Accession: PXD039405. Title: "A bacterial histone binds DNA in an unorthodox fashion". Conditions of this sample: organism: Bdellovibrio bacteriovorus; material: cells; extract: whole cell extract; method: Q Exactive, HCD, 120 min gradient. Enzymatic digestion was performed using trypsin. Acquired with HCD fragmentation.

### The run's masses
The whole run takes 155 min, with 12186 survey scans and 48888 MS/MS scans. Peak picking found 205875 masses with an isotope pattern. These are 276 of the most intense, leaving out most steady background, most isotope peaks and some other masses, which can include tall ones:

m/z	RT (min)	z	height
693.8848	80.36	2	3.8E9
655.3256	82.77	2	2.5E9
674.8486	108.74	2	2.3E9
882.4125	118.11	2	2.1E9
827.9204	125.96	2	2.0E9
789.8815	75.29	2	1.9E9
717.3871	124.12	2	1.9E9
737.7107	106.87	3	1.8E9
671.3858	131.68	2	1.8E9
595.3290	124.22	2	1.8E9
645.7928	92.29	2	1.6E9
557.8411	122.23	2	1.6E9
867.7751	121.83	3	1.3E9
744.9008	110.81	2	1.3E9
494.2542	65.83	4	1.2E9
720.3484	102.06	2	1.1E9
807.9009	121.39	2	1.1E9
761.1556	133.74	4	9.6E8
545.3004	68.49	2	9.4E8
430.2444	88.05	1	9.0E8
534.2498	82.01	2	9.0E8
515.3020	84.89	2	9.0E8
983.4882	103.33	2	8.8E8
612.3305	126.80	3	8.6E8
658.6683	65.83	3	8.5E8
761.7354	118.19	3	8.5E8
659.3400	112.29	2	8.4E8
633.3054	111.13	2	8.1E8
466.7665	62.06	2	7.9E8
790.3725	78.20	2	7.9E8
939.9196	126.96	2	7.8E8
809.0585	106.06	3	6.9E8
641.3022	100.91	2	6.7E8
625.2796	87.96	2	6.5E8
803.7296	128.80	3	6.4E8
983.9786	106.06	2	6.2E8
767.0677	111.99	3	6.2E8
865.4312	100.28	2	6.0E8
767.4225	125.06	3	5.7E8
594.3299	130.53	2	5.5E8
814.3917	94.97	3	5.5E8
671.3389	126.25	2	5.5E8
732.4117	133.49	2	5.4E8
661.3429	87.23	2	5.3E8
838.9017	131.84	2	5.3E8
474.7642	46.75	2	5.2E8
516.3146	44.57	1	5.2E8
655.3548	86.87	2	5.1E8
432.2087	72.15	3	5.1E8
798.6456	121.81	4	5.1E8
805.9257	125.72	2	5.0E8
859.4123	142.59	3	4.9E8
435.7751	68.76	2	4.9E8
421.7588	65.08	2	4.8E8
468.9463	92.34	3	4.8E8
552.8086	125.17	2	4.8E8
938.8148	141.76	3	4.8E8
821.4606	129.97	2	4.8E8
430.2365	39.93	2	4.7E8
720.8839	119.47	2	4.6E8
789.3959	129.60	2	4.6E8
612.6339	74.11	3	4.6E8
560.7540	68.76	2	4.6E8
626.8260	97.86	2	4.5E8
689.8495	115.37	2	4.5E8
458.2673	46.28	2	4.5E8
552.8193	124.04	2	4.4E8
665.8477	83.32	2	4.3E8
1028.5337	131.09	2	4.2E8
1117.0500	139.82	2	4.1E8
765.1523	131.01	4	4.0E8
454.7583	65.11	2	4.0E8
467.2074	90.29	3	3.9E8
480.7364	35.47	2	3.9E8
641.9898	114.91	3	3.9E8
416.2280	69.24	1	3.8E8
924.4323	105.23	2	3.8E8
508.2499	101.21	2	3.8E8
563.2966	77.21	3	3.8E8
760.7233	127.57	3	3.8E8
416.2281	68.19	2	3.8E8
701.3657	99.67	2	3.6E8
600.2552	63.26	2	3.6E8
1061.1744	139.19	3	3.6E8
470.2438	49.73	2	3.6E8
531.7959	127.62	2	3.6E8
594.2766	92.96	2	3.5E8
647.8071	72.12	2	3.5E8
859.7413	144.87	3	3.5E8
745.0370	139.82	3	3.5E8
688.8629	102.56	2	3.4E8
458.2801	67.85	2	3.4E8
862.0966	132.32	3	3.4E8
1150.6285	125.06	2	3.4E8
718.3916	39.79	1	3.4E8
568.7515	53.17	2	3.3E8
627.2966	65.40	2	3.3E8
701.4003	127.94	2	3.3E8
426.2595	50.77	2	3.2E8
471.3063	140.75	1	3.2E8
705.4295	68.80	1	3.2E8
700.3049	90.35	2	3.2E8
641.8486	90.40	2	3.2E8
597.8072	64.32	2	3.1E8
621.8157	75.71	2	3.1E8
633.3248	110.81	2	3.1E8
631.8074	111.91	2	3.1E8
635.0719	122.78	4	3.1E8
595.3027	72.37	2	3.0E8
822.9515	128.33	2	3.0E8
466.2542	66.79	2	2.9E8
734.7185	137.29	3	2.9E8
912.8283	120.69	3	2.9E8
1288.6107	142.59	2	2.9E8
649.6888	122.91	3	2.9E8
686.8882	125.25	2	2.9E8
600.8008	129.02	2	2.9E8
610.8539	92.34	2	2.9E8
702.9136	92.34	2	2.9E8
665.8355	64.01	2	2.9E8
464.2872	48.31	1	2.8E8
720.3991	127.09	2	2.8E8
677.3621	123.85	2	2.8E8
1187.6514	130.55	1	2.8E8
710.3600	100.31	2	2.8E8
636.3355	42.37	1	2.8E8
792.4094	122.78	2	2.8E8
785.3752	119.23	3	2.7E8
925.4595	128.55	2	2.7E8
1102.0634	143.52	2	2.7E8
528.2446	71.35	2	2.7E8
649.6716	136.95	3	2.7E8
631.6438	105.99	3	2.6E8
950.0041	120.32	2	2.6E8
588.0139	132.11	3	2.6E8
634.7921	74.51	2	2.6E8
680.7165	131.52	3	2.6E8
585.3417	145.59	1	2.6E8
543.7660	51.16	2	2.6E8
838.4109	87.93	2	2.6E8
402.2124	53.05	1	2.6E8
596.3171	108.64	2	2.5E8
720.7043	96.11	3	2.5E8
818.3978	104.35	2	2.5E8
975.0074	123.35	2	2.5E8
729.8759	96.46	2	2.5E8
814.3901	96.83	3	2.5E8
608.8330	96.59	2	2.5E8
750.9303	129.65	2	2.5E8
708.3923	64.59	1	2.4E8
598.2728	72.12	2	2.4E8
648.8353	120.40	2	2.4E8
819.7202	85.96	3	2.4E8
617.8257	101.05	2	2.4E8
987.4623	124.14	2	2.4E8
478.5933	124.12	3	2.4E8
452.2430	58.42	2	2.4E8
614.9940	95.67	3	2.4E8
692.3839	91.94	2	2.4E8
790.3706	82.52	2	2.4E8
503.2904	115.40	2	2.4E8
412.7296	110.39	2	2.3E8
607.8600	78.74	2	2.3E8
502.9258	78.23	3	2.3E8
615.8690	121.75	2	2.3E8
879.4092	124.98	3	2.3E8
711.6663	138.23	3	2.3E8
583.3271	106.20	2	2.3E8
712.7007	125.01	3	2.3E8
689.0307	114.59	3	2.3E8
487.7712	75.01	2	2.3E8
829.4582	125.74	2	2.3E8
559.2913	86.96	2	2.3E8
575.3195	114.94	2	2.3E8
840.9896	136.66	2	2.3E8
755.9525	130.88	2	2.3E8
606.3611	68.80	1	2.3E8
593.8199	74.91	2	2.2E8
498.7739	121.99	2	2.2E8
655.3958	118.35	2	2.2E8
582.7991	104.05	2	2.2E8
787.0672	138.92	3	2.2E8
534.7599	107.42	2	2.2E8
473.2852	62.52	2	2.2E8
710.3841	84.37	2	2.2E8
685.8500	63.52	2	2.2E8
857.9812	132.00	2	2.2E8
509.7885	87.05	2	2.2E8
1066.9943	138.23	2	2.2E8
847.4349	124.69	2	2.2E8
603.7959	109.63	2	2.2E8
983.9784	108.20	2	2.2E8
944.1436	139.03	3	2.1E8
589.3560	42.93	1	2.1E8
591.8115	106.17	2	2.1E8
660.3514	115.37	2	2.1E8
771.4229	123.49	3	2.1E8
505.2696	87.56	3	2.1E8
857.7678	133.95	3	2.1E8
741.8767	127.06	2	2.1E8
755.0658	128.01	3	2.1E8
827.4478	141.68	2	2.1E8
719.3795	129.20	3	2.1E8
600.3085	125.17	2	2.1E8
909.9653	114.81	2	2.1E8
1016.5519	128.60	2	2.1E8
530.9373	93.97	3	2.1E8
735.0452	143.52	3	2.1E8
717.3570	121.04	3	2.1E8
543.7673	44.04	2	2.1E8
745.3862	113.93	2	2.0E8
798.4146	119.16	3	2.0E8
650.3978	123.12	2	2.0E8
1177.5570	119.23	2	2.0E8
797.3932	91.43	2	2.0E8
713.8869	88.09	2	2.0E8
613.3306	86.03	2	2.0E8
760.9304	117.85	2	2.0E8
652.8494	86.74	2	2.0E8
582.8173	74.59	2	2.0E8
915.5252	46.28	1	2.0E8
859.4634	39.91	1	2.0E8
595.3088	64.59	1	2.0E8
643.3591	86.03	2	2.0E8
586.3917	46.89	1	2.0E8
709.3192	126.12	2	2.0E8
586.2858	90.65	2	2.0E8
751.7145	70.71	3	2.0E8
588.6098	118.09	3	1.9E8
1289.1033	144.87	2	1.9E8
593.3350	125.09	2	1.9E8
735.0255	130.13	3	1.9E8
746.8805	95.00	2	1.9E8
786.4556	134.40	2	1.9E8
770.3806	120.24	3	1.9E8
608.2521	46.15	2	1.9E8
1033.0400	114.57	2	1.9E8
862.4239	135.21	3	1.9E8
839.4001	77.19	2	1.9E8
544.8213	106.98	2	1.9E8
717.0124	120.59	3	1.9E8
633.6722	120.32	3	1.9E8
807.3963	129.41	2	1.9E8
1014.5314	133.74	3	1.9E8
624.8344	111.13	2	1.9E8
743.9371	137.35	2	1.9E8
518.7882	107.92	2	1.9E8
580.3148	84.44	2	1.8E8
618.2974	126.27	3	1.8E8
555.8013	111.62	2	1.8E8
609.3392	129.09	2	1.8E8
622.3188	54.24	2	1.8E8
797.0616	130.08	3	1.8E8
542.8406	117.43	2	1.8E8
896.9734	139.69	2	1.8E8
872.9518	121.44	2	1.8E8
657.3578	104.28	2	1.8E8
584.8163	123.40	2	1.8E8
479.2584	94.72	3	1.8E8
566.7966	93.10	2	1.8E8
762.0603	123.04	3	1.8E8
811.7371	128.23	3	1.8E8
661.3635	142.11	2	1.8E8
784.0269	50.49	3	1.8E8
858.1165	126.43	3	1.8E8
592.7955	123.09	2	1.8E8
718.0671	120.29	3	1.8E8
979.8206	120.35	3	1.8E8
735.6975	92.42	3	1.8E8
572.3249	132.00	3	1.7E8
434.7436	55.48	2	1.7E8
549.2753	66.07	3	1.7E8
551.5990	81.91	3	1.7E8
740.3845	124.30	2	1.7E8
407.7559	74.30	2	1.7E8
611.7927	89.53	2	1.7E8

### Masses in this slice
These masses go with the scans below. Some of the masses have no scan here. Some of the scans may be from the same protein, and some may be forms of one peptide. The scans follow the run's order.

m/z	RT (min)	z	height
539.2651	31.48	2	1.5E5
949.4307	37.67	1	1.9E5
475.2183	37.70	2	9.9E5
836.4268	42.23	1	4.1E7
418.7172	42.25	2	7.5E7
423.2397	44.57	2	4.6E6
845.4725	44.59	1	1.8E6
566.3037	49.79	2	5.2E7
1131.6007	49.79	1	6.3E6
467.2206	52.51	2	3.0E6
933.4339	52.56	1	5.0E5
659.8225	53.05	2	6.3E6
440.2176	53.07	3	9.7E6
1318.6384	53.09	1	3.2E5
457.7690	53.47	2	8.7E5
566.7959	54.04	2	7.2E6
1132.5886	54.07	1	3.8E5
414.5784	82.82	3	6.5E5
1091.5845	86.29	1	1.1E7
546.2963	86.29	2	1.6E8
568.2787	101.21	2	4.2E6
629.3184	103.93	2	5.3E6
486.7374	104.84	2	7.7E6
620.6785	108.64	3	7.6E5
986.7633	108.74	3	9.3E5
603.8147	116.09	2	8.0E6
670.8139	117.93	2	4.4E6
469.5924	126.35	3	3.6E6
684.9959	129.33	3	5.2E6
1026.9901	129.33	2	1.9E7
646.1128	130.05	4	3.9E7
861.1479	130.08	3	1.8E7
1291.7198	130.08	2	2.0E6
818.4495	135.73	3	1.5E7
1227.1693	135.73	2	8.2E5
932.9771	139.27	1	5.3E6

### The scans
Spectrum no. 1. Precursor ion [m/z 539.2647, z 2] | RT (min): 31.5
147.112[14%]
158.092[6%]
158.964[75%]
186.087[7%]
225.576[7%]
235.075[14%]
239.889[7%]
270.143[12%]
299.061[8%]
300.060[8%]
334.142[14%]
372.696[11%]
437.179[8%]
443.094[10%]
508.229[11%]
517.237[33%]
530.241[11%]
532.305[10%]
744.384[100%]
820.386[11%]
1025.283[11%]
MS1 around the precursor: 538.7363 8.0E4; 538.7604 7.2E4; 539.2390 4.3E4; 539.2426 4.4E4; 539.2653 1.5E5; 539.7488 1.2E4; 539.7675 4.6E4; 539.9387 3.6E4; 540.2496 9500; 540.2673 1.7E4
Fragment annotation: 147.112: y1; 532.305: y5; 744.384: y7; 372.696: y7^2; 235.075: b2; 334.142: b3; 270.143: b3-CH4SO
Plausible peptides:
1) M(+15.99)SVPDAEGKK 90%
From: Methionine--tRNA ligase (metG, Q6MMA3)

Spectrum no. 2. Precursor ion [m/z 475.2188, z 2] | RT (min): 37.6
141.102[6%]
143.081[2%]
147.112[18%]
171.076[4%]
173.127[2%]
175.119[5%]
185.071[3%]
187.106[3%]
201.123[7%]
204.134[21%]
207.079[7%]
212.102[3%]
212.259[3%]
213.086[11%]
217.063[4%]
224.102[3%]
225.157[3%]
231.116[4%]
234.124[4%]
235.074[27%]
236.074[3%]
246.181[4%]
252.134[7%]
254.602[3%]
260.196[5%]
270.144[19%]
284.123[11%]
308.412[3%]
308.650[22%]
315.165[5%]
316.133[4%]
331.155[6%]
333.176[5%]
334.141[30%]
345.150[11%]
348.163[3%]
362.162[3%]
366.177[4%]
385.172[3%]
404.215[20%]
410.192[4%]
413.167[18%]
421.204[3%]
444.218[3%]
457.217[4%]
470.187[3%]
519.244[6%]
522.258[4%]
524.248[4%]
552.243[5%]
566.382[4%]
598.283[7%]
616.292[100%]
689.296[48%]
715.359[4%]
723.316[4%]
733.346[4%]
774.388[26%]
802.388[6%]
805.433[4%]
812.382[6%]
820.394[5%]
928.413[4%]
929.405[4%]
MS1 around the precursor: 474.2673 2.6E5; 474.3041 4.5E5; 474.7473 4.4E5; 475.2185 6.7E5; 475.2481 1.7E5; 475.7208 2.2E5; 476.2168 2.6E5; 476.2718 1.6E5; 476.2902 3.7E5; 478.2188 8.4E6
Against scan 1, this peptide measures about 128.09 Da lighter. Recurring here: scan 1's b2, b3 and y1. Shifted by that mass, divided by the ion's charge: scan 1's y5 to 404.215 (y4 here), y7 to 616.292 (y6 here), y7^2 to 308.650 (y6^2 here).
Fragment annotation: 147.112: y1; 204.134: y2; 333.176: y3; 404.215: y4; 519.244: y5; 616.292: y6; 308.650: y6^2; 715.359: y7; 802.388: y8; 235.074: b2; 334.141: b3; 187.106: y2-NH3; 315.165: y3-H2O; 598.283: y6-H2O; 171.076: b2-CH4SO; 217.063: b2-H2O; 270.144: b3-CH4SO; 316.133: b3-H2O; 207.079: a2; 213.086: int. PD; 284.123: int. PDA; 413.167: int. PDAE; 470.187: int. PDAEG
Plausible peptides:
1) M(+15.99)SVPDAEGK 99%
From: Methionine--tRNA ligase (metG, Q6MMA3)

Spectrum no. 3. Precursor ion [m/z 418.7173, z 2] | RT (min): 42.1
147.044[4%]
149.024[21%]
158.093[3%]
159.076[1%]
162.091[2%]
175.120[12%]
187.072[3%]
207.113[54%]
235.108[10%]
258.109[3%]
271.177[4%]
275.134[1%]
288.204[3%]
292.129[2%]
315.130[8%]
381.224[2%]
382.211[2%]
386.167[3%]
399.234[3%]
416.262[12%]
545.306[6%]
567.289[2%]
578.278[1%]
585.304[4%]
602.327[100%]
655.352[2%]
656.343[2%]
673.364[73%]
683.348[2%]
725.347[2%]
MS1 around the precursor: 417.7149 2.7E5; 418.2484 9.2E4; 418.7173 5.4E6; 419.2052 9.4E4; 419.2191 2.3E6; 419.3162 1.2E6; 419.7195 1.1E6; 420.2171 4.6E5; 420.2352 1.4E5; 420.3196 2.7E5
Fragment annotation: 175.120: y1; 288.204: y2; 416.262: y3; 545.306: y4; 602.327: y5; 673.364: y6; 235.108: b2; 292.129: b3; 158.093: y1-NH3; 271.177: y2-NH3; 399.234: y3-NH3; 585.304: y5-NH3; 655.352: y6-H2O; 656.343: y6-NH3; 207.113: a2; 159.076: int. GE-CO; 187.072: int. GE; 258.109: int. EQ; 315.130: int. GEQ; 386.167: int. AGEQ
Plausible peptides:
1) YAGEQIR 99%
From: Large ribosomal subunit protein uL6 (rplF, Q6MJ27)

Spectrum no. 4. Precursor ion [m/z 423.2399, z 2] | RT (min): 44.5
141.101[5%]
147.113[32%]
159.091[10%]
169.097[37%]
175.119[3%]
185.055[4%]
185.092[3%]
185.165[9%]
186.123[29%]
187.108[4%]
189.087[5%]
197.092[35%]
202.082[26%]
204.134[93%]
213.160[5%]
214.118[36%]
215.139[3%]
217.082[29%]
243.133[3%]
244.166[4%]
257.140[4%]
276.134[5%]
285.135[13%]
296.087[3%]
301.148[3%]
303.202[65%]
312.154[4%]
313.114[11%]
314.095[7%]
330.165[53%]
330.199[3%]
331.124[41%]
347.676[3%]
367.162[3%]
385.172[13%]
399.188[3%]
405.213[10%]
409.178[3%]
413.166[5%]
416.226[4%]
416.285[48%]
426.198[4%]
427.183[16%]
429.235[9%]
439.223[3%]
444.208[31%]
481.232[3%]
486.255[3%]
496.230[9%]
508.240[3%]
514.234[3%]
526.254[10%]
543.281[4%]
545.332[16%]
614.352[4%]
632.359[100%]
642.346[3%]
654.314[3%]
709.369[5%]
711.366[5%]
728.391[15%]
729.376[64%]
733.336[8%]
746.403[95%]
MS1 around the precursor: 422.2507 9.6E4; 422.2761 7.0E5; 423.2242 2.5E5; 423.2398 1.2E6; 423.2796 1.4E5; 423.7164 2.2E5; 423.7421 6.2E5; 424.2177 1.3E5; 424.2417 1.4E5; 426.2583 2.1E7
Fragment annotation: 147.113: y1; 204.134: y2; 303.202: y3; 416.285: y4; 545.332: y5; 632.359: y6; 746.403: y7; 214.118: b2; 301.148: b3; 543.281: b5; 642.346: b6; 187.108: y2-NH3; 614.352: y6-H2O; 728.391: y7-H2O; 729.376: y7-NH3; 197.092: b2-NH3; 413.166: b4-NH3; 526.254: b5-NH3; 186.123: a2; 185.165: int. LV-CO; 189.087: int. SE-CO; 202.082: int. NS; 213.160: int. LV; 215.139: int. EL-CO; 217.082: int. SE; 243.133: int. EL; 312.154: int. SEL-H2O; 313.114: int. NSE-H2O; 330.165: int. SEL; 331.124: int. NSE; 429.235: int. SELV; 444.208: int. NSEL
Plausible peptides:
1) VNSELVGK 99%
From: Methionine--tRNA ligase (metG, Q6MMA3)

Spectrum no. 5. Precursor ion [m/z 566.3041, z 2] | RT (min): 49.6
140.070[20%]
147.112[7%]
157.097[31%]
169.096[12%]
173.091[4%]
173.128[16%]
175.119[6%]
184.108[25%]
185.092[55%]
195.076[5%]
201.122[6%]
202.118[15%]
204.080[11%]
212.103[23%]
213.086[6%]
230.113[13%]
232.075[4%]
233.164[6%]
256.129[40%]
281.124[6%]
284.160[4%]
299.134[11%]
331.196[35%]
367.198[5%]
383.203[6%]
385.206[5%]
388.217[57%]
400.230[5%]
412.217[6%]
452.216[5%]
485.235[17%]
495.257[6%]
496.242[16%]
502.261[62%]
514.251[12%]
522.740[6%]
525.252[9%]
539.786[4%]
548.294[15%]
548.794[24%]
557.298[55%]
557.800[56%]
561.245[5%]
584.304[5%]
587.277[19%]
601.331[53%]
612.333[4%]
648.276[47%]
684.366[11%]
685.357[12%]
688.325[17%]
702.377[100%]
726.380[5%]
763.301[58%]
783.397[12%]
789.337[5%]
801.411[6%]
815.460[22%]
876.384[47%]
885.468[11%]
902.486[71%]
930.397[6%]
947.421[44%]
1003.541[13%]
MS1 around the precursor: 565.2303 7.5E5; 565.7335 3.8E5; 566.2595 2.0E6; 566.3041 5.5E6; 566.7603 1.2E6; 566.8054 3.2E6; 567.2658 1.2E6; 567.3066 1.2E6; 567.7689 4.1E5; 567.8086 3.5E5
Fragment annotation: 147.112: y1; 331.196: y3; 388.217: y4; 502.261: y5; 601.331: y6; 702.377: y7; 815.460: y8; 902.486: y9; 1003.541: y10; 230.113: b2; 801.411: b8; 485.235: y5-NH3; 584.304: y6-NH3; 684.366: y7-H2O; 685.357: y7-NH3; 885.468: y9-NH3; 212.103: b2-H2O; 213.086: b2-NH3; 299.134: b3-H2O; 412.217: b4-H2O; 514.251: b5-NH3; 612.333: b6-H2O; 726.380: b7-H2O; 783.397: b8-H2O; 202.118: a2; 557.298: parent-H2O^2; 157.097: int. PS-CO; 173.128: int. SL-CO; 185.092: int. PS; 201.122: int. SL; 557.800: parent-H2O^2+i
Plausible peptides:
1) QTSLTVNGPSK 99%
From: Large ribosomal subunit protein uL6 (rplF, Q6MJ27)

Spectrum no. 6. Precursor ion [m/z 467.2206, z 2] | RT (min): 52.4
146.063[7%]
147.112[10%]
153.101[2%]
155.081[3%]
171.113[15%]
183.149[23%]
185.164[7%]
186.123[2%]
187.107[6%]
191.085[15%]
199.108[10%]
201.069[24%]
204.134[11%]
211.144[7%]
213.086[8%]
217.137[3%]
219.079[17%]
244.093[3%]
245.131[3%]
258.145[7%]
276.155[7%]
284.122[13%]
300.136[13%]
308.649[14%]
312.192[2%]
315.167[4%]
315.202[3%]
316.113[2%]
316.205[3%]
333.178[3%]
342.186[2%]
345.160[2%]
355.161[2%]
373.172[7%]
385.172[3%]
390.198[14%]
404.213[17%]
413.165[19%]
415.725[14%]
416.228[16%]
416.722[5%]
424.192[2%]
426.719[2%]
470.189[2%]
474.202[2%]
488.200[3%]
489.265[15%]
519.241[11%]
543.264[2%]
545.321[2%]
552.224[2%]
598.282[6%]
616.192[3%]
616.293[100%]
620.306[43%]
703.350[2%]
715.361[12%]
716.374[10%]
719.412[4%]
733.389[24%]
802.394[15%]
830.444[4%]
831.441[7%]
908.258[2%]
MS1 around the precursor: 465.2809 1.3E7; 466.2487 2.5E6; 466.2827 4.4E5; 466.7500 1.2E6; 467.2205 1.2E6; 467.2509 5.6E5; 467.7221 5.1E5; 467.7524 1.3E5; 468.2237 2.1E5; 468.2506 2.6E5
Relative to scan 2, this peptide measures about 16.00 Da lighter. The peaks in common include scan 2's y2, y3, y4, y5, y6, y6^2, y7 and y8. Moved by the same mass: that scan's b2 to 219.079.
Fragment annotation: 147.112: y1; 204.134: y2; 333.178: y3; 404.213: y4; 519.241: y5; 616.293: y6; 308.649: y6^2; 715.361: y7; 802.394: y8; 219.079: b2; 186.123: y2-H2O; 187.107: y2-NH3; 315.167: y3-H2O; 598.282: y6-H2O; 201.069: b2-H2O; 300.136: b3-H2O; 191.085: a2; 213.086: int. PD; 284.122: int. PDA; 316.113: int. DAE; 413.165: int. PDAE; 470.189: int. PDAEG
Plausible peptides:
1) MSVPDAEGK 99%
From: Methionine--tRNA ligase (metG, Q6MMA3)

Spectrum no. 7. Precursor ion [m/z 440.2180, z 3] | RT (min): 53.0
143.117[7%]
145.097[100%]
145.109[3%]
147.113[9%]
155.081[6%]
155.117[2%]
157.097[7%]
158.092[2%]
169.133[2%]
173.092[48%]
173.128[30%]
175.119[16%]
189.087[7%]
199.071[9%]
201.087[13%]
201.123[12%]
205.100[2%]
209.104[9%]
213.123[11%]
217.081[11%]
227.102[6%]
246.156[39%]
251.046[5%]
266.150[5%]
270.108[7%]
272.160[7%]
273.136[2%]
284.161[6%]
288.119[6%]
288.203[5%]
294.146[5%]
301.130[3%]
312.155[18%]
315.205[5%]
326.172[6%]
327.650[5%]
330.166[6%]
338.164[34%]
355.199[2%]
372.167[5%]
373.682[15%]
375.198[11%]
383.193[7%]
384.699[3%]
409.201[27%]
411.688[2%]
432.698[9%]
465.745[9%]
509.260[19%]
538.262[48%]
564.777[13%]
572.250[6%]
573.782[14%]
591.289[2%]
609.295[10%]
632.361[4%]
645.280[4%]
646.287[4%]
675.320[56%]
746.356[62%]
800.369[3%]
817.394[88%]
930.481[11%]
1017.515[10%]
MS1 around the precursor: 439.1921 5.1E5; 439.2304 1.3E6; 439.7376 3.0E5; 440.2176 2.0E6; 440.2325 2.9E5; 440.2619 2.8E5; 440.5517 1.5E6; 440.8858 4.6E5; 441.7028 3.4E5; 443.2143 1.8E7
Fragment annotation: 175.119: y1; 246.156: y2; 375.198: y3; 538.262: y4; 675.320: y5; 338.164: y5^2; 746.356: y6; 373.682: y6^2; 817.394: y7; 409.201: y7^2; 930.481: y8; 465.745: y8^2; 1017.515: y9; 509.260: y9^2; 573.782: y10^2; 609.295: y11^2; 173.092: b2; 158.092: y1-NH3; 800.369: y7-NH3; 564.777: y10-H2O^2; 155.081: b2-H2O; 145.097: a2; 173.128: int. SI-CO; 189.087: int. ES-CO; 199.071: int. ES-H2O; 201.087: int. AE; 201.123: int. SI; 209.104: int. AH; 217.081: int. ES; 270.108: int. AES-H2O; 272.160: int. SIA; 273.136: int. HY-CO; 288.119: int. AES; 301.130: int. HY; 312.155: int. ESI-H2O; 330.166: int. ESI; 372.167: int. AHY
Plausible peptides:
1) TAESIAAHYEAR 99%
From: Methionine--tRNA ligase (metG, Q6MMA3)

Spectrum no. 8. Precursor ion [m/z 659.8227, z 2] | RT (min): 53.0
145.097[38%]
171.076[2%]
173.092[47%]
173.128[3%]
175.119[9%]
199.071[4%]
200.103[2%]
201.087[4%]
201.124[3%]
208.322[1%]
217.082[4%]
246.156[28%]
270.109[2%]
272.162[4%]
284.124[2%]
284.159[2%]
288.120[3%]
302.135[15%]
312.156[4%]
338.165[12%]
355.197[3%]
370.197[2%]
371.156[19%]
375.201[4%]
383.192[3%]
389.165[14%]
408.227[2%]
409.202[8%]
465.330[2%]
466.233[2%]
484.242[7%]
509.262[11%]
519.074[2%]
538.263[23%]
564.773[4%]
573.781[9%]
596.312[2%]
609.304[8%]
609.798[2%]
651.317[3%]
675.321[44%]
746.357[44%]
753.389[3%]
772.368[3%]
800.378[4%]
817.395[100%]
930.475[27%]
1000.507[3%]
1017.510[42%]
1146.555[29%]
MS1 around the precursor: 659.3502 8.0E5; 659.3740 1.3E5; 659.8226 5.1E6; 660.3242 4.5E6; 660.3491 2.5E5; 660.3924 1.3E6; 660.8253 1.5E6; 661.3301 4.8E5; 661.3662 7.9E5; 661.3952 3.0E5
Same neutral mass as scan 7, in a different charge state and at about the same time. Shared peaks include scan 7's y6, y7, y7^2, y8, y9, y9^2, y10^2 and y11^2.
Fragment annotation: 175.119: y1; 246.156: y2; 375.201: y3; 538.263: y4; 675.321: y5; 746.357: y6; 817.395: y7; 409.202: y7^2; 930.475: y8; 1017.510: y9; 509.262: y9^2; 1146.555: y10; 573.781: y10^2; 609.304: y11^2; 173.092: b2; 302.135: b3; 389.165: b4; 564.773: y10-H2O^2; 284.124: b3-H2O; 371.156: b4-H2O; 484.242: b5-H2O; 145.097: a2; 173.128: int. SI-CO; 199.071: int. ES-H2O; 201.087: int. AE; 201.124: int. SI; 217.082: int. ES; 270.109: int. AES-H2O; 272.162: int. SIA; 288.120: int. AES
Plausible peptides:
1) TAESIAAHYEAR 99%
From: Methionine--tRNA ligase (metG, Q6MMA3)

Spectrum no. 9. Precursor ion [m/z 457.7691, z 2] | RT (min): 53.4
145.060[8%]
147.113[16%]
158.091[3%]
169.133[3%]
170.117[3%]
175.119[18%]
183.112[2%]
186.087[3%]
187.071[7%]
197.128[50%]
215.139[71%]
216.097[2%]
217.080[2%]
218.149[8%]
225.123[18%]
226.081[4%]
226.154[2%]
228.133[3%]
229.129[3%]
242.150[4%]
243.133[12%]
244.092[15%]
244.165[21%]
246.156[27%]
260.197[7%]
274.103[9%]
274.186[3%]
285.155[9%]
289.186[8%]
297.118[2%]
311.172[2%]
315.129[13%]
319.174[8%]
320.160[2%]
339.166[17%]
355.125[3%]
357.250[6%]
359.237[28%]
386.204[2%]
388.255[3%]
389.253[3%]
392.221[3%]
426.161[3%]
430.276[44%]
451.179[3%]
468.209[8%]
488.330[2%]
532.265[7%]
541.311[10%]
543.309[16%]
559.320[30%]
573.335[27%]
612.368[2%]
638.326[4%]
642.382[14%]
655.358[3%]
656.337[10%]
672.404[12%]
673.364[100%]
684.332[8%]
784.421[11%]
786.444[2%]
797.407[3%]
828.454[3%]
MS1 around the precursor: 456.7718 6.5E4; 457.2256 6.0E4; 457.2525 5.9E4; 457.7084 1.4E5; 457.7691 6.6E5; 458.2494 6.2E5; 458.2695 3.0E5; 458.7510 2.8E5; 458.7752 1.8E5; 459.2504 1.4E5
Fragment annotation: 147.113: y1; 218.149: y2; 289.186: y3; 388.255: y4; 573.335: y6; 672.404: y7; 243.133: b2; 225.123: b2-H2O; 215.139: a2; 242.150: int. VAA; 285.155: int. VGQ
Plausible peptides:
1) ELVGQVAAK 99%
From: Large ribosomal subunit protein uL6 (rplF, Q6MJ27)

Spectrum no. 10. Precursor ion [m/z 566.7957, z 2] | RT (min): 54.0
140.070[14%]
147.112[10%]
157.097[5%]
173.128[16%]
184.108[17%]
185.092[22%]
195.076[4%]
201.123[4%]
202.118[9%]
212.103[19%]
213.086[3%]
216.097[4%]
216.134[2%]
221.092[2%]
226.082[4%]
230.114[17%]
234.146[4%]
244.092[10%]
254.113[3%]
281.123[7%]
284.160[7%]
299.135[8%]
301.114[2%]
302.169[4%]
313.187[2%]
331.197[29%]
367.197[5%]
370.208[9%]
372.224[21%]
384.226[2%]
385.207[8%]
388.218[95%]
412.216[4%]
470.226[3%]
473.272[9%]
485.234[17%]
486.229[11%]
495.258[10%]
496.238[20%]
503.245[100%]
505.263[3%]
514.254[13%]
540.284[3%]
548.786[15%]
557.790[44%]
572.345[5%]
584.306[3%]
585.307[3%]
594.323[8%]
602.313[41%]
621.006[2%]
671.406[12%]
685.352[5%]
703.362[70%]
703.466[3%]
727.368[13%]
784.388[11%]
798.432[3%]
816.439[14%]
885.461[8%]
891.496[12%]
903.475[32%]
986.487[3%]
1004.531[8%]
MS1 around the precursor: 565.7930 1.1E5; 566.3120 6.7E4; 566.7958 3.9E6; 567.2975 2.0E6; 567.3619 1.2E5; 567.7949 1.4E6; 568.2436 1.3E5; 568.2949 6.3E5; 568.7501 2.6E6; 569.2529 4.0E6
Relative to scan 5, this peptide measures about 0.98 Da heavier. Recurring here: scan 5's b2, y1, y3 and y4. Moved by the same mass: that scan's y5 to 503.245, y6 to 602.313, y7 to 703.362, y8 to 816.439, y9 to 903.475.
Fragment annotation: 147.112: y1; 234.146: y2; 331.197: y3; 388.218: y4; 503.245: y5; 602.313: y6; 703.362: y7; 816.439: y8; 903.475: y9; 1004.531: y10; 230.114: b2; 986.487: b10; 216.134: y2-H2O; 313.187: y3-H2O; 370.208: y4-H2O; 485.234: y5-H2O; 584.306: y6-H2O; 685.352: y7-H2O; 798.432: y8-H2O; 885.461: y9-H2O; 212.103: b2-H2O; 213.086: b2-NH3; 299.135: b3-H2O; 412.216: b4-H2O; 514.254: b5-NH3; 727.368: b7-H2O; 784.388: b8-H2O; 202.118: a2; 557.790: parent-H2O^2; 157.097: int. PS-CO; 173.128: int. SL-CO; 185.092: int. PS; 201.123: int. SL; 284.160: int. TSL-H2O; 302.169: int. TSL
Plausible peptides:
1) QTSLTVN(+0.98)GPSK 99%
From: Large ribosomal subunit protein uL6 (rplF, Q6MJ27)

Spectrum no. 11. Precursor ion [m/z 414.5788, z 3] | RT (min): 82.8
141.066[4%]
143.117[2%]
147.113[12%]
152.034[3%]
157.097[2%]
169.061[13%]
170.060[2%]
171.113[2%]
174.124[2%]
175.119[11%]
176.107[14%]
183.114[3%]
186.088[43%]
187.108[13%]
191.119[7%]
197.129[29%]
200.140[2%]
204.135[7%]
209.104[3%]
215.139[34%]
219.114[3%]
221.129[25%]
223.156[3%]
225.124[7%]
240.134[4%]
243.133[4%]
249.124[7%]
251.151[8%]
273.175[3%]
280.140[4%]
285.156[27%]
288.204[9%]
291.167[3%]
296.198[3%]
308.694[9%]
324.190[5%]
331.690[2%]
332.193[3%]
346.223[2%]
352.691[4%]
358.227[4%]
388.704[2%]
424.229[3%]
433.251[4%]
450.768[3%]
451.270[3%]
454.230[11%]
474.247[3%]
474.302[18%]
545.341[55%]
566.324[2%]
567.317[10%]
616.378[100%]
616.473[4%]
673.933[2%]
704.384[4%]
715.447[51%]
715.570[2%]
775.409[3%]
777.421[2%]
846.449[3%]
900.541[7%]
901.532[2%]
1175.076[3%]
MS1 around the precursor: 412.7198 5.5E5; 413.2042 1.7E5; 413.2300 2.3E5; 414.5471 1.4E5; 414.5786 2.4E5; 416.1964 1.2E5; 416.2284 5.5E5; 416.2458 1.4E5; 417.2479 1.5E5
Against scan 9, the neutral mass is about 327.19 Da heavier. Recurring here: scan 9's b2. Moved by the same mass: scan 9's y1 to 474.302 (y3 here), y2 to 545.341 (y4 here), y3 to 616.378 (y5 here), y4 to 715.447 (y6 here).
Fragment annotation: 175.119: y1; 288.204: y2; 474.302: y3; 545.341: y4; 273.175: y4^2; 616.378: y5; 308.694: y5^2; 715.447: y6; 358.227: y6^2; 450.768: y8^2; 243.133: b2; 225.124: b2-H2O; 324.190: b3-H2O; 215.139: a2; 143.117: int. VA-CO; 157.097: int. VG; 171.113: int. VA; 186.088: int. GQ; 285.156: int. VGQ; 451.270: y8^2+i
Plausible peptides:
1) ELVGQVAAK(+58.01)IR 75%
From: Large ribosomal subunit protein uL6 (rplF, Q6MJ27), if the peptide is right

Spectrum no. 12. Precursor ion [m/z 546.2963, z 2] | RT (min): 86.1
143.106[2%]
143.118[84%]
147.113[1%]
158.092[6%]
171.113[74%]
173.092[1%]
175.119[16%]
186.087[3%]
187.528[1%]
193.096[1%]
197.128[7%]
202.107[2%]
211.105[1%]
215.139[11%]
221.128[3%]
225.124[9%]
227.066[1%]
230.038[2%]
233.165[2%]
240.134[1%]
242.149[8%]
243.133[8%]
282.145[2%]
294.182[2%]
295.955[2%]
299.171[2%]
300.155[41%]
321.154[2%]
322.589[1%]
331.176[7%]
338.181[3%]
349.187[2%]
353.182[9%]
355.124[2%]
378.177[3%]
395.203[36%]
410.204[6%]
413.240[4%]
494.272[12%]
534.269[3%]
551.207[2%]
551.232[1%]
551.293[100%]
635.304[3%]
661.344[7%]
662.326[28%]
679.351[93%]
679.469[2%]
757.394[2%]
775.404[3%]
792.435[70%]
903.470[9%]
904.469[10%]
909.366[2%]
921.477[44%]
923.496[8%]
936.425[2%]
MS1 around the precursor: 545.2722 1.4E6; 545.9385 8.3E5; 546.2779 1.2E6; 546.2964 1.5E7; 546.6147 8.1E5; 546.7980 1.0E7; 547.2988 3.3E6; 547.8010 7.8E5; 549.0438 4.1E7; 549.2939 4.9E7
Fragment annotation: 175.119: y1; 338.181: y2; 395.203: y3; 494.272: y4; 551.293: y5; 679.351: y6; 792.435: y7; 921.477: y8; 171.113: b2; 300.155: b3; 413.240: b4; 158.092: y1-NH3; 321.154: y2-NH3; 378.177: y3-NH3; 534.269: y5-NH3; 662.326: y6-NH3; 775.404: y7-NH3; 903.470: y8-H2O; 282.145: b3-H2O; 143.118: a2; 186.087: int. QG; 215.139: int. LE-CO; 225.124: int. LE-H2O; 242.149: int. LQ; 243.133: int. LE; 299.171: int. LQG; 904.469: y8-H2O+i
Plausible peptides:
1) GLELQGVGYR 99%
From: Large ribosomal subunit protein uL6 (rplF, Q6MJ27)

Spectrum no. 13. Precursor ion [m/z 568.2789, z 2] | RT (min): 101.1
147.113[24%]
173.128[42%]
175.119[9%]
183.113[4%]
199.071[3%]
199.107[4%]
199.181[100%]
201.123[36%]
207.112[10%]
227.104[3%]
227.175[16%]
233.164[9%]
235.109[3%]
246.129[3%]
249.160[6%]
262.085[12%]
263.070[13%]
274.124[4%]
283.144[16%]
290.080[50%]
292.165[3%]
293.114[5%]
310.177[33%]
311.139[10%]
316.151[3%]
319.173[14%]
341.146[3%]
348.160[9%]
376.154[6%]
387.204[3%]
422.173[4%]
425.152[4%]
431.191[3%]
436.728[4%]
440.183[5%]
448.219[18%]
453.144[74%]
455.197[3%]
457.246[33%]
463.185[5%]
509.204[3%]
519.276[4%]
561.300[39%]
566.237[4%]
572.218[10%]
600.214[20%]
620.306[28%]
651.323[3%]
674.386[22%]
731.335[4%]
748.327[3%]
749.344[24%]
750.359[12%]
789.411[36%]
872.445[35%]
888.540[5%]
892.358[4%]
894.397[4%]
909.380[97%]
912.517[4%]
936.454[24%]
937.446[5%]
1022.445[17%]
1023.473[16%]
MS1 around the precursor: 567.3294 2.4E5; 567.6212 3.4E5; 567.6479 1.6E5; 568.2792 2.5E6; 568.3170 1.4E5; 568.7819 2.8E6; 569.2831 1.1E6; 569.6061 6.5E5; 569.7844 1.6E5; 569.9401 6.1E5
Fragment annotation: 147.113: y1; 310.177: y2; 457.246: y3; 620.306: y4; 749.344: y5; 909.380: y6; 455.197: y6^2; 1022.445: y7; 227.175: b2; 387.204: b3; 292.165: y2-H2O; 731.335: y5-H2O; 892.358: y6-NH3; 199.181: a2; 422.173: int. EYF-H2O; 440.183: int. EYF; 453.144: int. C(+57.02)EY; 600.214: int. C(+57.02)EYF
Plausible peptides:
1) LLC(+57.02)EYFYK 99%
From: Methionine--tRNA ligase (metG, Q6MMA3)

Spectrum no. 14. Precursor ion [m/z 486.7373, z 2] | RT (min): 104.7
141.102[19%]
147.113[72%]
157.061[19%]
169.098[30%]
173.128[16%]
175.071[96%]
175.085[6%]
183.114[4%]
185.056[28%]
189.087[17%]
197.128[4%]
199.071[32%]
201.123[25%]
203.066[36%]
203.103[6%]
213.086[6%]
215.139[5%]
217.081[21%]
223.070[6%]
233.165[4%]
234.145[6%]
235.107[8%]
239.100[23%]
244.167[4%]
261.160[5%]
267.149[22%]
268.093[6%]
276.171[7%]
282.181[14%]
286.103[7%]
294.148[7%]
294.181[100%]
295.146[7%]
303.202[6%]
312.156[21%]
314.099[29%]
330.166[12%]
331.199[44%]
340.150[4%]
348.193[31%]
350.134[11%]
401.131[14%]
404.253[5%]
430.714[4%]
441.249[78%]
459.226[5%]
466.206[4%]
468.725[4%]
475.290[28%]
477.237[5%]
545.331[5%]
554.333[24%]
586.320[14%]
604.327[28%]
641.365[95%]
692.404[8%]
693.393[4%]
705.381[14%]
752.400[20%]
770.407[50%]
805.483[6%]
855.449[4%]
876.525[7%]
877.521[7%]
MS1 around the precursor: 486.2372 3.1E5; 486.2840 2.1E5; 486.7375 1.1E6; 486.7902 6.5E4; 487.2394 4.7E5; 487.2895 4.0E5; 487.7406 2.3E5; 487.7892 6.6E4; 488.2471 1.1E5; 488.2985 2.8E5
Fragment annotation: 147.113: y1; 294.181: y2; 441.249: y3; 554.333: y4; 641.365: y5; 770.407: y6; 203.066: b2; 276.171: y2-H2O; 752.400: y6-H2O; 185.056: b2-H2O; 314.099: b3-H2O; 401.131: b4-H2O; 175.071: a2; 173.128: int. SI-CO; 183.114: int. SI-H2O; 189.087: int. SE-CO; 199.071: int. SE-H2O; 201.123: int. SI; 217.081: int. SE; 233.165: int. IF-CO; 261.160: int. IF; 267.149: int. FF-CO; 295.146: int. FF; 312.156: int. ESI-H2O; 330.166: int. ESI; 348.193: int. SIF; 477.237: int. ESIF
Plausible peptides:
1) DSESIFFK 99%
From: Methionine--tRNA ligase (metG, Q6MMA3)

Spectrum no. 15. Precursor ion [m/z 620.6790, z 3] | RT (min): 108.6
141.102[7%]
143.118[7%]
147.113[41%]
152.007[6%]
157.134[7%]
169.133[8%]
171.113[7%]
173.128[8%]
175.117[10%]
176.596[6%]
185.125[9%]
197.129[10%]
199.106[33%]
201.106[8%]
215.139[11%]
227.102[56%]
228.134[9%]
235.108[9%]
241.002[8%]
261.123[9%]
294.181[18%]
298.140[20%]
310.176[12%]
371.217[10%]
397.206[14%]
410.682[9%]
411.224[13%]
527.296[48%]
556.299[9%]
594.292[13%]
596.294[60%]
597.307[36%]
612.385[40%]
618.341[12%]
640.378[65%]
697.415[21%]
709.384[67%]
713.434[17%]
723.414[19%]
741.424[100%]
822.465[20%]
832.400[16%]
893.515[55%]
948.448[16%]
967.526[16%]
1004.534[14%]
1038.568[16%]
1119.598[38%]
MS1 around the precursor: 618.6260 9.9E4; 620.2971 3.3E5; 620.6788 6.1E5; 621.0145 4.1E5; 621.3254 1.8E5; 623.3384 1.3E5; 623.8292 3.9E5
Fragment annotation: 147.113: y1; 310.176: y2; 397.206: y3; 199.106: y3^2; 596.294: y5; 709.384: y6; 822.465: y7; 893.515: y8; 1119.598: y10; 527.296: b5; 640.378: b6; 741.424: b7; 371.217: b7^2; 967.526: b9; 1038.568: b10; 1004.534: y9-H2O; 723.414: b7-H2O; 411.224: b8-NH3^2; 612.385: a6; 713.434: a7; 143.118: int. LG-CO; 171.113: int. LG; 197.129: int. IT-H2O; 215.139: int. IT; 227.102: int. PE; 298.140: int. PEA
Plausible peptides:
1) ARELGITPEALIAQSYK 99%
From: Methionine--tRNA ligase (metG, Q6MMA3)

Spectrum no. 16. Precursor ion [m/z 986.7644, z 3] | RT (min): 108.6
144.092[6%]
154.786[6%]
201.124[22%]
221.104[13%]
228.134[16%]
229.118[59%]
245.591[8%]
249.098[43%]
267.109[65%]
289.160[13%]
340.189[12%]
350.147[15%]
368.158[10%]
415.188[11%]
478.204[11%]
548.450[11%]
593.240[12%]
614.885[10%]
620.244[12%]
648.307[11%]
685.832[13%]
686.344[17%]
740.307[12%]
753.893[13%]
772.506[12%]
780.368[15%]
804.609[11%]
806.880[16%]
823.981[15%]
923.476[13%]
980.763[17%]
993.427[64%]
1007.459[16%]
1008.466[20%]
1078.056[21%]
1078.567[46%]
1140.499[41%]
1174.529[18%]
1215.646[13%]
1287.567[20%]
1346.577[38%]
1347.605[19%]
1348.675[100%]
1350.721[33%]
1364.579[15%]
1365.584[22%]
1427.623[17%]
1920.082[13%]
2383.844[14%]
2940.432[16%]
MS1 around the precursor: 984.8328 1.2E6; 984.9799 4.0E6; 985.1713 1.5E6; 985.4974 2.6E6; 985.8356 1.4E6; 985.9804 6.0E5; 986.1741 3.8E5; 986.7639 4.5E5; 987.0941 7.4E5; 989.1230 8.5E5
Fragment annotation: 289.160: y2; 993.427: y9; 1140.499: y10; 1364.579: y12; 1007.459: y17^2; 267.109: b2; 368.158: b3; 1346.577: y12-H2O; 249.098: b2-H2O; 350.147: b3-H2O; 478.204: b4-H2O; 593.240: b5-H2O; 740.307: b6-H2O; 980.763: parent-NH3^3; 1365.584: y12+i
Plausible peptides:
1) EHTQDFADFQVQFSHFGSTNSEENR with an M+1 precursor 90%
From: Methionine--tRNA ligase (metG, Q6MMA3)

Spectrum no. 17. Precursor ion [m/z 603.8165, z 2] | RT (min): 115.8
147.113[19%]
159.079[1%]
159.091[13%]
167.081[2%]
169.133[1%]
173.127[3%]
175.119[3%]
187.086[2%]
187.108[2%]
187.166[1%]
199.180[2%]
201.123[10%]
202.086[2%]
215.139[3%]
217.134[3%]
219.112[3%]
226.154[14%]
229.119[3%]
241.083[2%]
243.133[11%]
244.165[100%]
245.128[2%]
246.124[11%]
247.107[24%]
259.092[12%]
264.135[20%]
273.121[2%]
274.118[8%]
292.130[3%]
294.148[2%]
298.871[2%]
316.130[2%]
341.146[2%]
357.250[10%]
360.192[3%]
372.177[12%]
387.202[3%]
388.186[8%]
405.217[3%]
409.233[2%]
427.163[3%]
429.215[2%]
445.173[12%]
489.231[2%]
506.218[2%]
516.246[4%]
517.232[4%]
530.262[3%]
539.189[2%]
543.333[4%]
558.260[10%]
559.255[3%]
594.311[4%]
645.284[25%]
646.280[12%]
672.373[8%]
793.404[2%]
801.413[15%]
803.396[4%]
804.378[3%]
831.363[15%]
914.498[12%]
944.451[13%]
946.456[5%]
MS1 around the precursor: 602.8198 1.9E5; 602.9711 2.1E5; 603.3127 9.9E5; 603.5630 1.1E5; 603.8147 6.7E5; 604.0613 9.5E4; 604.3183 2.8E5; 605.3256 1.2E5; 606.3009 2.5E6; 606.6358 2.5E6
Fragment annotation: 147.113: y1; 244.165: y2; 357.250: y3; 543.333: y4; 672.373: y5; 801.413: y6; 914.498: y7; 292.130: b2; 405.217: b3; 226.154: y2-H2O; 274.118: b2-H2O; 387.202: b3-H2O; 388.186: b3-NH3; 516.246: b4-H2O; 517.232: b4-NH3; 645.284: b5-H2O; 646.280: b5-NH3; 831.363: b6-H2O; 944.451: b7-H2O; 264.135: a2; 594.311: parent-H2O^2; 215.139: int. LE-CO; 241.083: int. EE-H2O; 243.133: int. LE; 259.092: int. EE; 316.130: int. EW; 372.177: int. LEE; 427.163: int. EEW-H2O; 429.215: int. EWI; 445.173: int. EEW; 558.260: int. LEEW; 159.091: imm. W
Plausible peptides:
1) QYLEEWIPK with an M+1 precursor 99%
From: Methionine--tRNA ligase (metG, Q6MMA3)

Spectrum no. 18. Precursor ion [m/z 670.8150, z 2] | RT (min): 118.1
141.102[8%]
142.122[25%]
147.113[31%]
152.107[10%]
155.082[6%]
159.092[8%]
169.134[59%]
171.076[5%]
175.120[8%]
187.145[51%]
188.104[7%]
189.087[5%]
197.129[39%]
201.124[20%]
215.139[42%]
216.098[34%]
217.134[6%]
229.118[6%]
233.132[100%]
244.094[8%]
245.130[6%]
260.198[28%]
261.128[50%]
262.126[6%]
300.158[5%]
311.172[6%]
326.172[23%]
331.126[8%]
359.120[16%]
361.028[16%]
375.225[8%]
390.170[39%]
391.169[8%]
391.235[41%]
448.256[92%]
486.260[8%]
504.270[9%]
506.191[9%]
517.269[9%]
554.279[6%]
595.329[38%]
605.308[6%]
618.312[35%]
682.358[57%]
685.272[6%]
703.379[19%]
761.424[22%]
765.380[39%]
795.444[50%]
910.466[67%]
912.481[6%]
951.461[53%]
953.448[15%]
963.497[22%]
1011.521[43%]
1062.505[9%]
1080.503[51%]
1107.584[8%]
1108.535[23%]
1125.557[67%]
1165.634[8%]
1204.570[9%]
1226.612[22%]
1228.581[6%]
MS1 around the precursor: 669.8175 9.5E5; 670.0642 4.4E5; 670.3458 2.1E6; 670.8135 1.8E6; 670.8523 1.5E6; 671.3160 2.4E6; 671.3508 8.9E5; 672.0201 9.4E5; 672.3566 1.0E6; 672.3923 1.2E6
Fragment annotation: 147.113: y1; 260.198: y2; 375.225: y3; 504.270: y4; 618.312: y5; 765.380: y6; 951.461: y7; 1080.503: y8; 261.128: b2; 390.170: b3; 486.260: y4-H2O; 197.129: b2-CH4SO; 326.172: b3-CH4SO; 233.132: a2; 359.120: int. NED; 506.191: int. FNED; 159.092: imm. W
Plausible peptides:
1) M(+15.99)LEWFNEDLK 99%
From: Methionine--tRNA ligase (metG, Q6MMA3)
Probable co-eluting peptide: LTNTDLSFGPFK/2 at m/z 670.35, with 215.139: b2; 391.235: y3; 448.256: y4; 595.329: y5; 682.358: y6; 795.444: y7; 910.466: y8; 1011.521: y9; 1125.557: y10; 1226.612: y11

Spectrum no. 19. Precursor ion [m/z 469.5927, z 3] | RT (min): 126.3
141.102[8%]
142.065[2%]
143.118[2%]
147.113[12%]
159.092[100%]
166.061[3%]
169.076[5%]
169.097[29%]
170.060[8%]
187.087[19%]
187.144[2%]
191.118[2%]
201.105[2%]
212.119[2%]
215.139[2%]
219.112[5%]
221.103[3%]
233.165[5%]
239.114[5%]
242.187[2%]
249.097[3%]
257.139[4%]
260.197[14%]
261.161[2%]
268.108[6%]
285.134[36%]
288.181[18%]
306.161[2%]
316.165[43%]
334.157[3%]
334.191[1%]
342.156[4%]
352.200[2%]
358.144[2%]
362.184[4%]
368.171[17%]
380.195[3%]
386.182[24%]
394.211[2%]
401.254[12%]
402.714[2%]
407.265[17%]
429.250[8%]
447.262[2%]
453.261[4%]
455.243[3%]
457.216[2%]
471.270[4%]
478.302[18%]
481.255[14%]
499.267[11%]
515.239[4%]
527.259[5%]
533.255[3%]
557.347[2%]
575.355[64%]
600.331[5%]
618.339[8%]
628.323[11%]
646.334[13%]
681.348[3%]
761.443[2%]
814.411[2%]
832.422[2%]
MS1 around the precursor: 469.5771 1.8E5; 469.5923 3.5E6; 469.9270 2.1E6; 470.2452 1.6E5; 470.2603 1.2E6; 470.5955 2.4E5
Fragment annotation: 147.113: y1; 260.197: y2; 407.265: y3; 478.302: y4; 575.355: y5; 288.181: y5^2; 285.134: b2; 386.182: b3; 499.267: b4; 646.334: b5; 242.187: y2-H2O; 368.171: b3-H2O; 481.255: b4-H2O; 628.323: b5-H2O; 257.139: a2; 471.270: a4; 618.339: a5; 141.102: int. PA-CO; 169.097: int. PA; 187.144: int. TI-CO; 191.118: int. AF-CO; 215.139: int. TI; 219.112: int. AF; 221.103: int. HT-H2O; 233.165: int. IF-CO; 239.114: int. HT; 261.161: int. IF; 306.161: int. FW-CO; 316.165: int. PAF; 334.157: int. FW; 352.200: int. HTI; 429.250: int. PAFL; 159.092: imm. W
Plausible peptides:
1) FHTIFWPAFLK 99%
From: Methionine--tRNA ligase (metG, Q6MMA3)

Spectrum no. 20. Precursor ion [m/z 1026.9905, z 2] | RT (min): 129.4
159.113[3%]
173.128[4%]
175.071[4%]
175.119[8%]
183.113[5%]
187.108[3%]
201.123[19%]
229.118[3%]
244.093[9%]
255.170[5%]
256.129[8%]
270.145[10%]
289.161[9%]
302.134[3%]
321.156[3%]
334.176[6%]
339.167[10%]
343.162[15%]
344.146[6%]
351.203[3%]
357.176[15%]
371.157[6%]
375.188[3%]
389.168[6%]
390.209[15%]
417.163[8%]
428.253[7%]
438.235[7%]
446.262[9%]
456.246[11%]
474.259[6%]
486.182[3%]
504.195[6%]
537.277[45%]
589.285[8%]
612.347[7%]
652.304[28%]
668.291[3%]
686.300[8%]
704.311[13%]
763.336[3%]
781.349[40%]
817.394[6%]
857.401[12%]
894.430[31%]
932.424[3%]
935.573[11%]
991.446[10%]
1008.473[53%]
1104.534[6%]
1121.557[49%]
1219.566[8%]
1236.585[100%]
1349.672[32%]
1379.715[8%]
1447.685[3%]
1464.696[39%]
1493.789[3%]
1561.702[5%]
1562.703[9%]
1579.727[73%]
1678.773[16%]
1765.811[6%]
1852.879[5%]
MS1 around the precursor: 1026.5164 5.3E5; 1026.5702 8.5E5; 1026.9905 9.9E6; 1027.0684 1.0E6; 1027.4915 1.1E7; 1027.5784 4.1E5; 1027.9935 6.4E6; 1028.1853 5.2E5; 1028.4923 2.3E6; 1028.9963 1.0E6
Fragment annotation: 175.119: y1; 289.161: y2; 390.209: y3; 537.277: y4; 652.304: y5; 781.349: y6; 894.430: y7; 1008.473: y8; 1121.557: y9; 1236.585: y10; 1349.672: y11; 1464.696: y12; 1579.727: y13; 1678.773: y14; 1765.811: y15; 1852.879: y16; 201.123: b2; 375.188: b4; 474.259: b5; 589.285: b6; 704.311: b7; 817.394: b8; 932.424: b9; 763.336: y6-H2O; 991.446: y8-NH3; 1104.534: y9-NH3; 1219.566: y10-NH3; 1447.685: y12-NH3; 1561.702: y13-H2O; 1562.703: y13-NH3; 183.113: b2-H2O; 270.145: b3-H2O; 357.176: b4-H2O; 456.246: b5-H2O; 686.300: b7-H2O; 173.128: a2; 446.262: a5; 159.113: int. SV-CO; 175.071: int. SS; 187.108: int. SV; 229.118: int. DI; 302.134: int. SVD; 343.162: int. DLN; 344.146: int. DDI; 389.168: int. SSVD; 417.163: int. SVDD
Plausible peptides:
1) LSSSVDDIDLNLEDFTNR 99%
From: Methionine--tRNA ligase (metG, Q6MMA3)

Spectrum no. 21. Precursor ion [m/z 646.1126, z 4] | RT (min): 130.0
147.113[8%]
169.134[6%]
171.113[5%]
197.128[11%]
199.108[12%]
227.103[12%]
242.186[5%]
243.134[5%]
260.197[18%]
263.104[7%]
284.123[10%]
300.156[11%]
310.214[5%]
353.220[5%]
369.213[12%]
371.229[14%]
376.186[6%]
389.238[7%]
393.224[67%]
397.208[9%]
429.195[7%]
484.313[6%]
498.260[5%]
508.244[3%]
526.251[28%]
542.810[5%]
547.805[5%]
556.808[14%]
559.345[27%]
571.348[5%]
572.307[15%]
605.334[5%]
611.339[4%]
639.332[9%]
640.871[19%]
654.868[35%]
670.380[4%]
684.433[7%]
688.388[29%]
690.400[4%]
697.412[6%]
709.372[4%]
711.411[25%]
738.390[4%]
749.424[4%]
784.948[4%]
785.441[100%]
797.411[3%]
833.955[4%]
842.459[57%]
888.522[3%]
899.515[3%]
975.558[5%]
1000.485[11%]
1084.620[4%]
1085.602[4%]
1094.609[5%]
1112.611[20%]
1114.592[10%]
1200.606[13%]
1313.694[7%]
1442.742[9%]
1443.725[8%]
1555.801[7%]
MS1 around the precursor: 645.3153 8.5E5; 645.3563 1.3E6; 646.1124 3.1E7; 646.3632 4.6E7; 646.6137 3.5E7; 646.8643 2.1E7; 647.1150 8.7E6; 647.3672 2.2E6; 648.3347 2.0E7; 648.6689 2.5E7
Fragment annotation: 147.113: y1; 260.197: y2; 389.238: y3; 559.345: y5; 688.388: y6; 785.441: y7; 393.224: y7^2; 242.186: b2; 371.229: b3; 484.313: b4; 571.348: b5; 684.433: b6; 888.522: b8; 975.558: b9; 1112.611: b10; 556.808: b10^2; 605.334: b11^2; 654.868: b12^2; 711.411: b13^2; 784.948: b14^2; 842.459: b15^2; 670.380: y6-H2O; 572.307: y10-NH3^2; 353.220: b3-H2O; 1094.609: b10-H2O; 547.805: b10-H2O^2; 1084.620: a10; 169.134: int. PV-CO; 171.113: int. LG; 197.128: int. PV; 199.108: int. PE-CO; 227.103: int. PE; 243.134: int. LE; 263.104: int. FD; 284.123: int. PEG; 300.156: int. EGI; 310.214: int. PVI; 376.186: int. IFD; 397.208: int. IPEG; 526.251: int. PEGIE; 639.332: int. PEGIEI
Plausible peptides:
1) KLELSLGFSHPVIFDIPEGIEIK 99%
From: Large ribosomal subunit protein uL6 (rplF, Q6MJ27)

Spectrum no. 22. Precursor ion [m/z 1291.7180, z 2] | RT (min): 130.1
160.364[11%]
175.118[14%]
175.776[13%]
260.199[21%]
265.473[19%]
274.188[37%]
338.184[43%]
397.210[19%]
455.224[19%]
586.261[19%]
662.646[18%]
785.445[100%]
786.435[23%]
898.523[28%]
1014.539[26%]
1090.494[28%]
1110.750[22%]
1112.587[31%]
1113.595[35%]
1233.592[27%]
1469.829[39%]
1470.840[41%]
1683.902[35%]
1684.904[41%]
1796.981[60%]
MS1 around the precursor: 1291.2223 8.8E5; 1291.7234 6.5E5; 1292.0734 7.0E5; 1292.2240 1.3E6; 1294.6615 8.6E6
Fragment annotation: 260.199: y2; 785.445: y7; 898.523: y8; 1469.829: y13; 1683.902: b15; 1796.981: b16; 397.210: int. IPEG; 1470.840: y13+i; 1684.904: b15+i
Plausible peptides:
1) KLELSLGFSHPVIFDIPEGIEIK with an M+1 precursor 60%
From: Large ribosomal subunit protein uL6 (rplF, Q6MJ27), if the peptide is right

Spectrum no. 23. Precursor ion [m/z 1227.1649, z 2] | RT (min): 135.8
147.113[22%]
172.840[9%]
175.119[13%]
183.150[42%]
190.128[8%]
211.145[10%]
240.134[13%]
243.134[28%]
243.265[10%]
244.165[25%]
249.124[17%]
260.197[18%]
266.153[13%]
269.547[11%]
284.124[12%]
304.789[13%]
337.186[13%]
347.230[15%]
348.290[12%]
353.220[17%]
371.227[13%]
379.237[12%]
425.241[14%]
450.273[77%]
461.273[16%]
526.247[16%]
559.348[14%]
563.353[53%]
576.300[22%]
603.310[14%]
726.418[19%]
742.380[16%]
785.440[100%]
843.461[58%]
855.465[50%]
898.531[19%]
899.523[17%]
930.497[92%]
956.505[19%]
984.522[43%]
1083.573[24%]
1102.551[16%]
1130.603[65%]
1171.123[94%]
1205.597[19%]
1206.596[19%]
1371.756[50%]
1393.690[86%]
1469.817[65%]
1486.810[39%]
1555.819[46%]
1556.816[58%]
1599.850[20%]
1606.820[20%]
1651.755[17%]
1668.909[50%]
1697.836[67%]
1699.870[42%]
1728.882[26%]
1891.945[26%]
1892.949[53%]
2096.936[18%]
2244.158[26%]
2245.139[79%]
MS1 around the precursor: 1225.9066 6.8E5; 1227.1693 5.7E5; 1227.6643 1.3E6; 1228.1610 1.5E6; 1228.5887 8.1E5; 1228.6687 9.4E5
Compared with scan 21, this peptide measures about 128.11 Da lighter. Recurring here: scan 21's y1, y2, y5 and y7. Moved by the same mass: scan 21's b10 to 984.522 (b9 here).
Fragment annotation: 147.113: y1; 260.197: y2; 559.348: y5; 785.440: y7; 898.531: y8; 1469.817: y13; 243.134: b2; 984.522: b9; 1555.819: b14; 1668.909: b15; 371.227: y3-H2O; 726.418: y13-H2O^2; 425.241: b4-H2O; 284.124: int. PEG; 1556.816: b14+i
Plausible peptides:
1) LELSLGFSHPVIFDIPEGIEIK 90%
From: Large ribosomal subunit protein uL6 (rplF, Q6MJ27)

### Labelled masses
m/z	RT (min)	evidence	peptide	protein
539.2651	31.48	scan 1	M(+15.99)SVPDAEGKK	metG
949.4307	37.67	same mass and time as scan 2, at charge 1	M(+15.99)SVPDAEGK	metG
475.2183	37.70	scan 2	M(+15.99)SVPDAEGK	metG
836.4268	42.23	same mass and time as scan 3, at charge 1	YAGEQIR	rplF
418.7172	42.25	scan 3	YAGEQIR	rplF
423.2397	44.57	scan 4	VNSELVGK	metG
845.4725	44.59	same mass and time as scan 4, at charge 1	VNSELVGK	metG
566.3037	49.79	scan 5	QTSLTVNGPSK	rplF
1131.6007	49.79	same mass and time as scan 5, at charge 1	QTSLTVNGPSK	rplF
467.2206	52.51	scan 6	MSVPDAEGK	metG
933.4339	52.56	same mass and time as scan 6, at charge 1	MSVPDAEGK	metG
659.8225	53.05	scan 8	TAESIAAHYEAR	metG
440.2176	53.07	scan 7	TAESIAAHYEAR	metG
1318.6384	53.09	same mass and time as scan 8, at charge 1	TAESIAAHYEAR	metG
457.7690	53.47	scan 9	ELVGQVAAK	rplF
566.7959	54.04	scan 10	QTSLTVN(+0.98)GPSK	rplF
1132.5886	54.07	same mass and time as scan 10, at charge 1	QTSLTVN(+0.98)GPSK	rplF
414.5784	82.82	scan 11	ELVGQVAAK(+58.01)IR (uncertain)	rplF, if the peptide is right
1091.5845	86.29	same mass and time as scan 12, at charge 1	GLELQGVGYR	rplF
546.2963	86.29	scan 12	GLELQGVGYR	rplF
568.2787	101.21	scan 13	LLC(+57.02)EYFYK	metG
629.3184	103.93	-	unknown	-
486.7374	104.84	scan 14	DSESIFFK	metG
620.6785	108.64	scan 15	ARELGITPEALIAQSYK	metG
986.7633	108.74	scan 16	EHTQDFADFQVQFSHFGSTNSEENR with an M+1 precursor	metG
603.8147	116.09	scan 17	QYLEEWIPK with an M+1 precursor	metG
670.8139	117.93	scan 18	M(+15.99)LEWFNEDLK	metG
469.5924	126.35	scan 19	FHTIFWPAFLK	metG
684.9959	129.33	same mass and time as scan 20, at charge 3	LSSSVDDIDLNLEDFTNR	metG
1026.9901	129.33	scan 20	LSSSVDDIDLNLEDFTNR	metG
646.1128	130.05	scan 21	KLELSLGFSHPVIFDIPEGIEIK	rplF
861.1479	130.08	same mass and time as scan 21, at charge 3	KLELSLGFSHPVIFDIPEGIEIK	rplF
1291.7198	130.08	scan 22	KLELSLGFSHPVIFDIPEGIEIK with an M+1 precursor (uncertain)	rplF, if the peptide is right
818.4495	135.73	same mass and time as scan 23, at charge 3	LELSLGFSHPVIFDIPEGIEIK	rplF
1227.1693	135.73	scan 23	LELSLGFSHPVIFDIPEGIEIK	rplF
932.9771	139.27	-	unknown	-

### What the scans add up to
- Scans 1, 2, 4, 6, 7, 8, 13, 14, 15, 16, 17, 18, 19 and 20: 12 peptides of Methionine--tRNA ligase (metG, Q6MMA3). These scans cover residues 62-111, 186-193, 199-207, 217-226, 297-307, 360-385, 405-414 and 422-433 of its 687 residues.
- Scans 3, 5, 9, 10, 12, 21 and 23: 6 peptides of Large ribosomal subunit protein uL6 (rplF, Q6MJ27). These scans cover residues 87-96, 103-125, 129-148 and 165-171 of its 180 residues. Scans 11 and 22 may belong here too.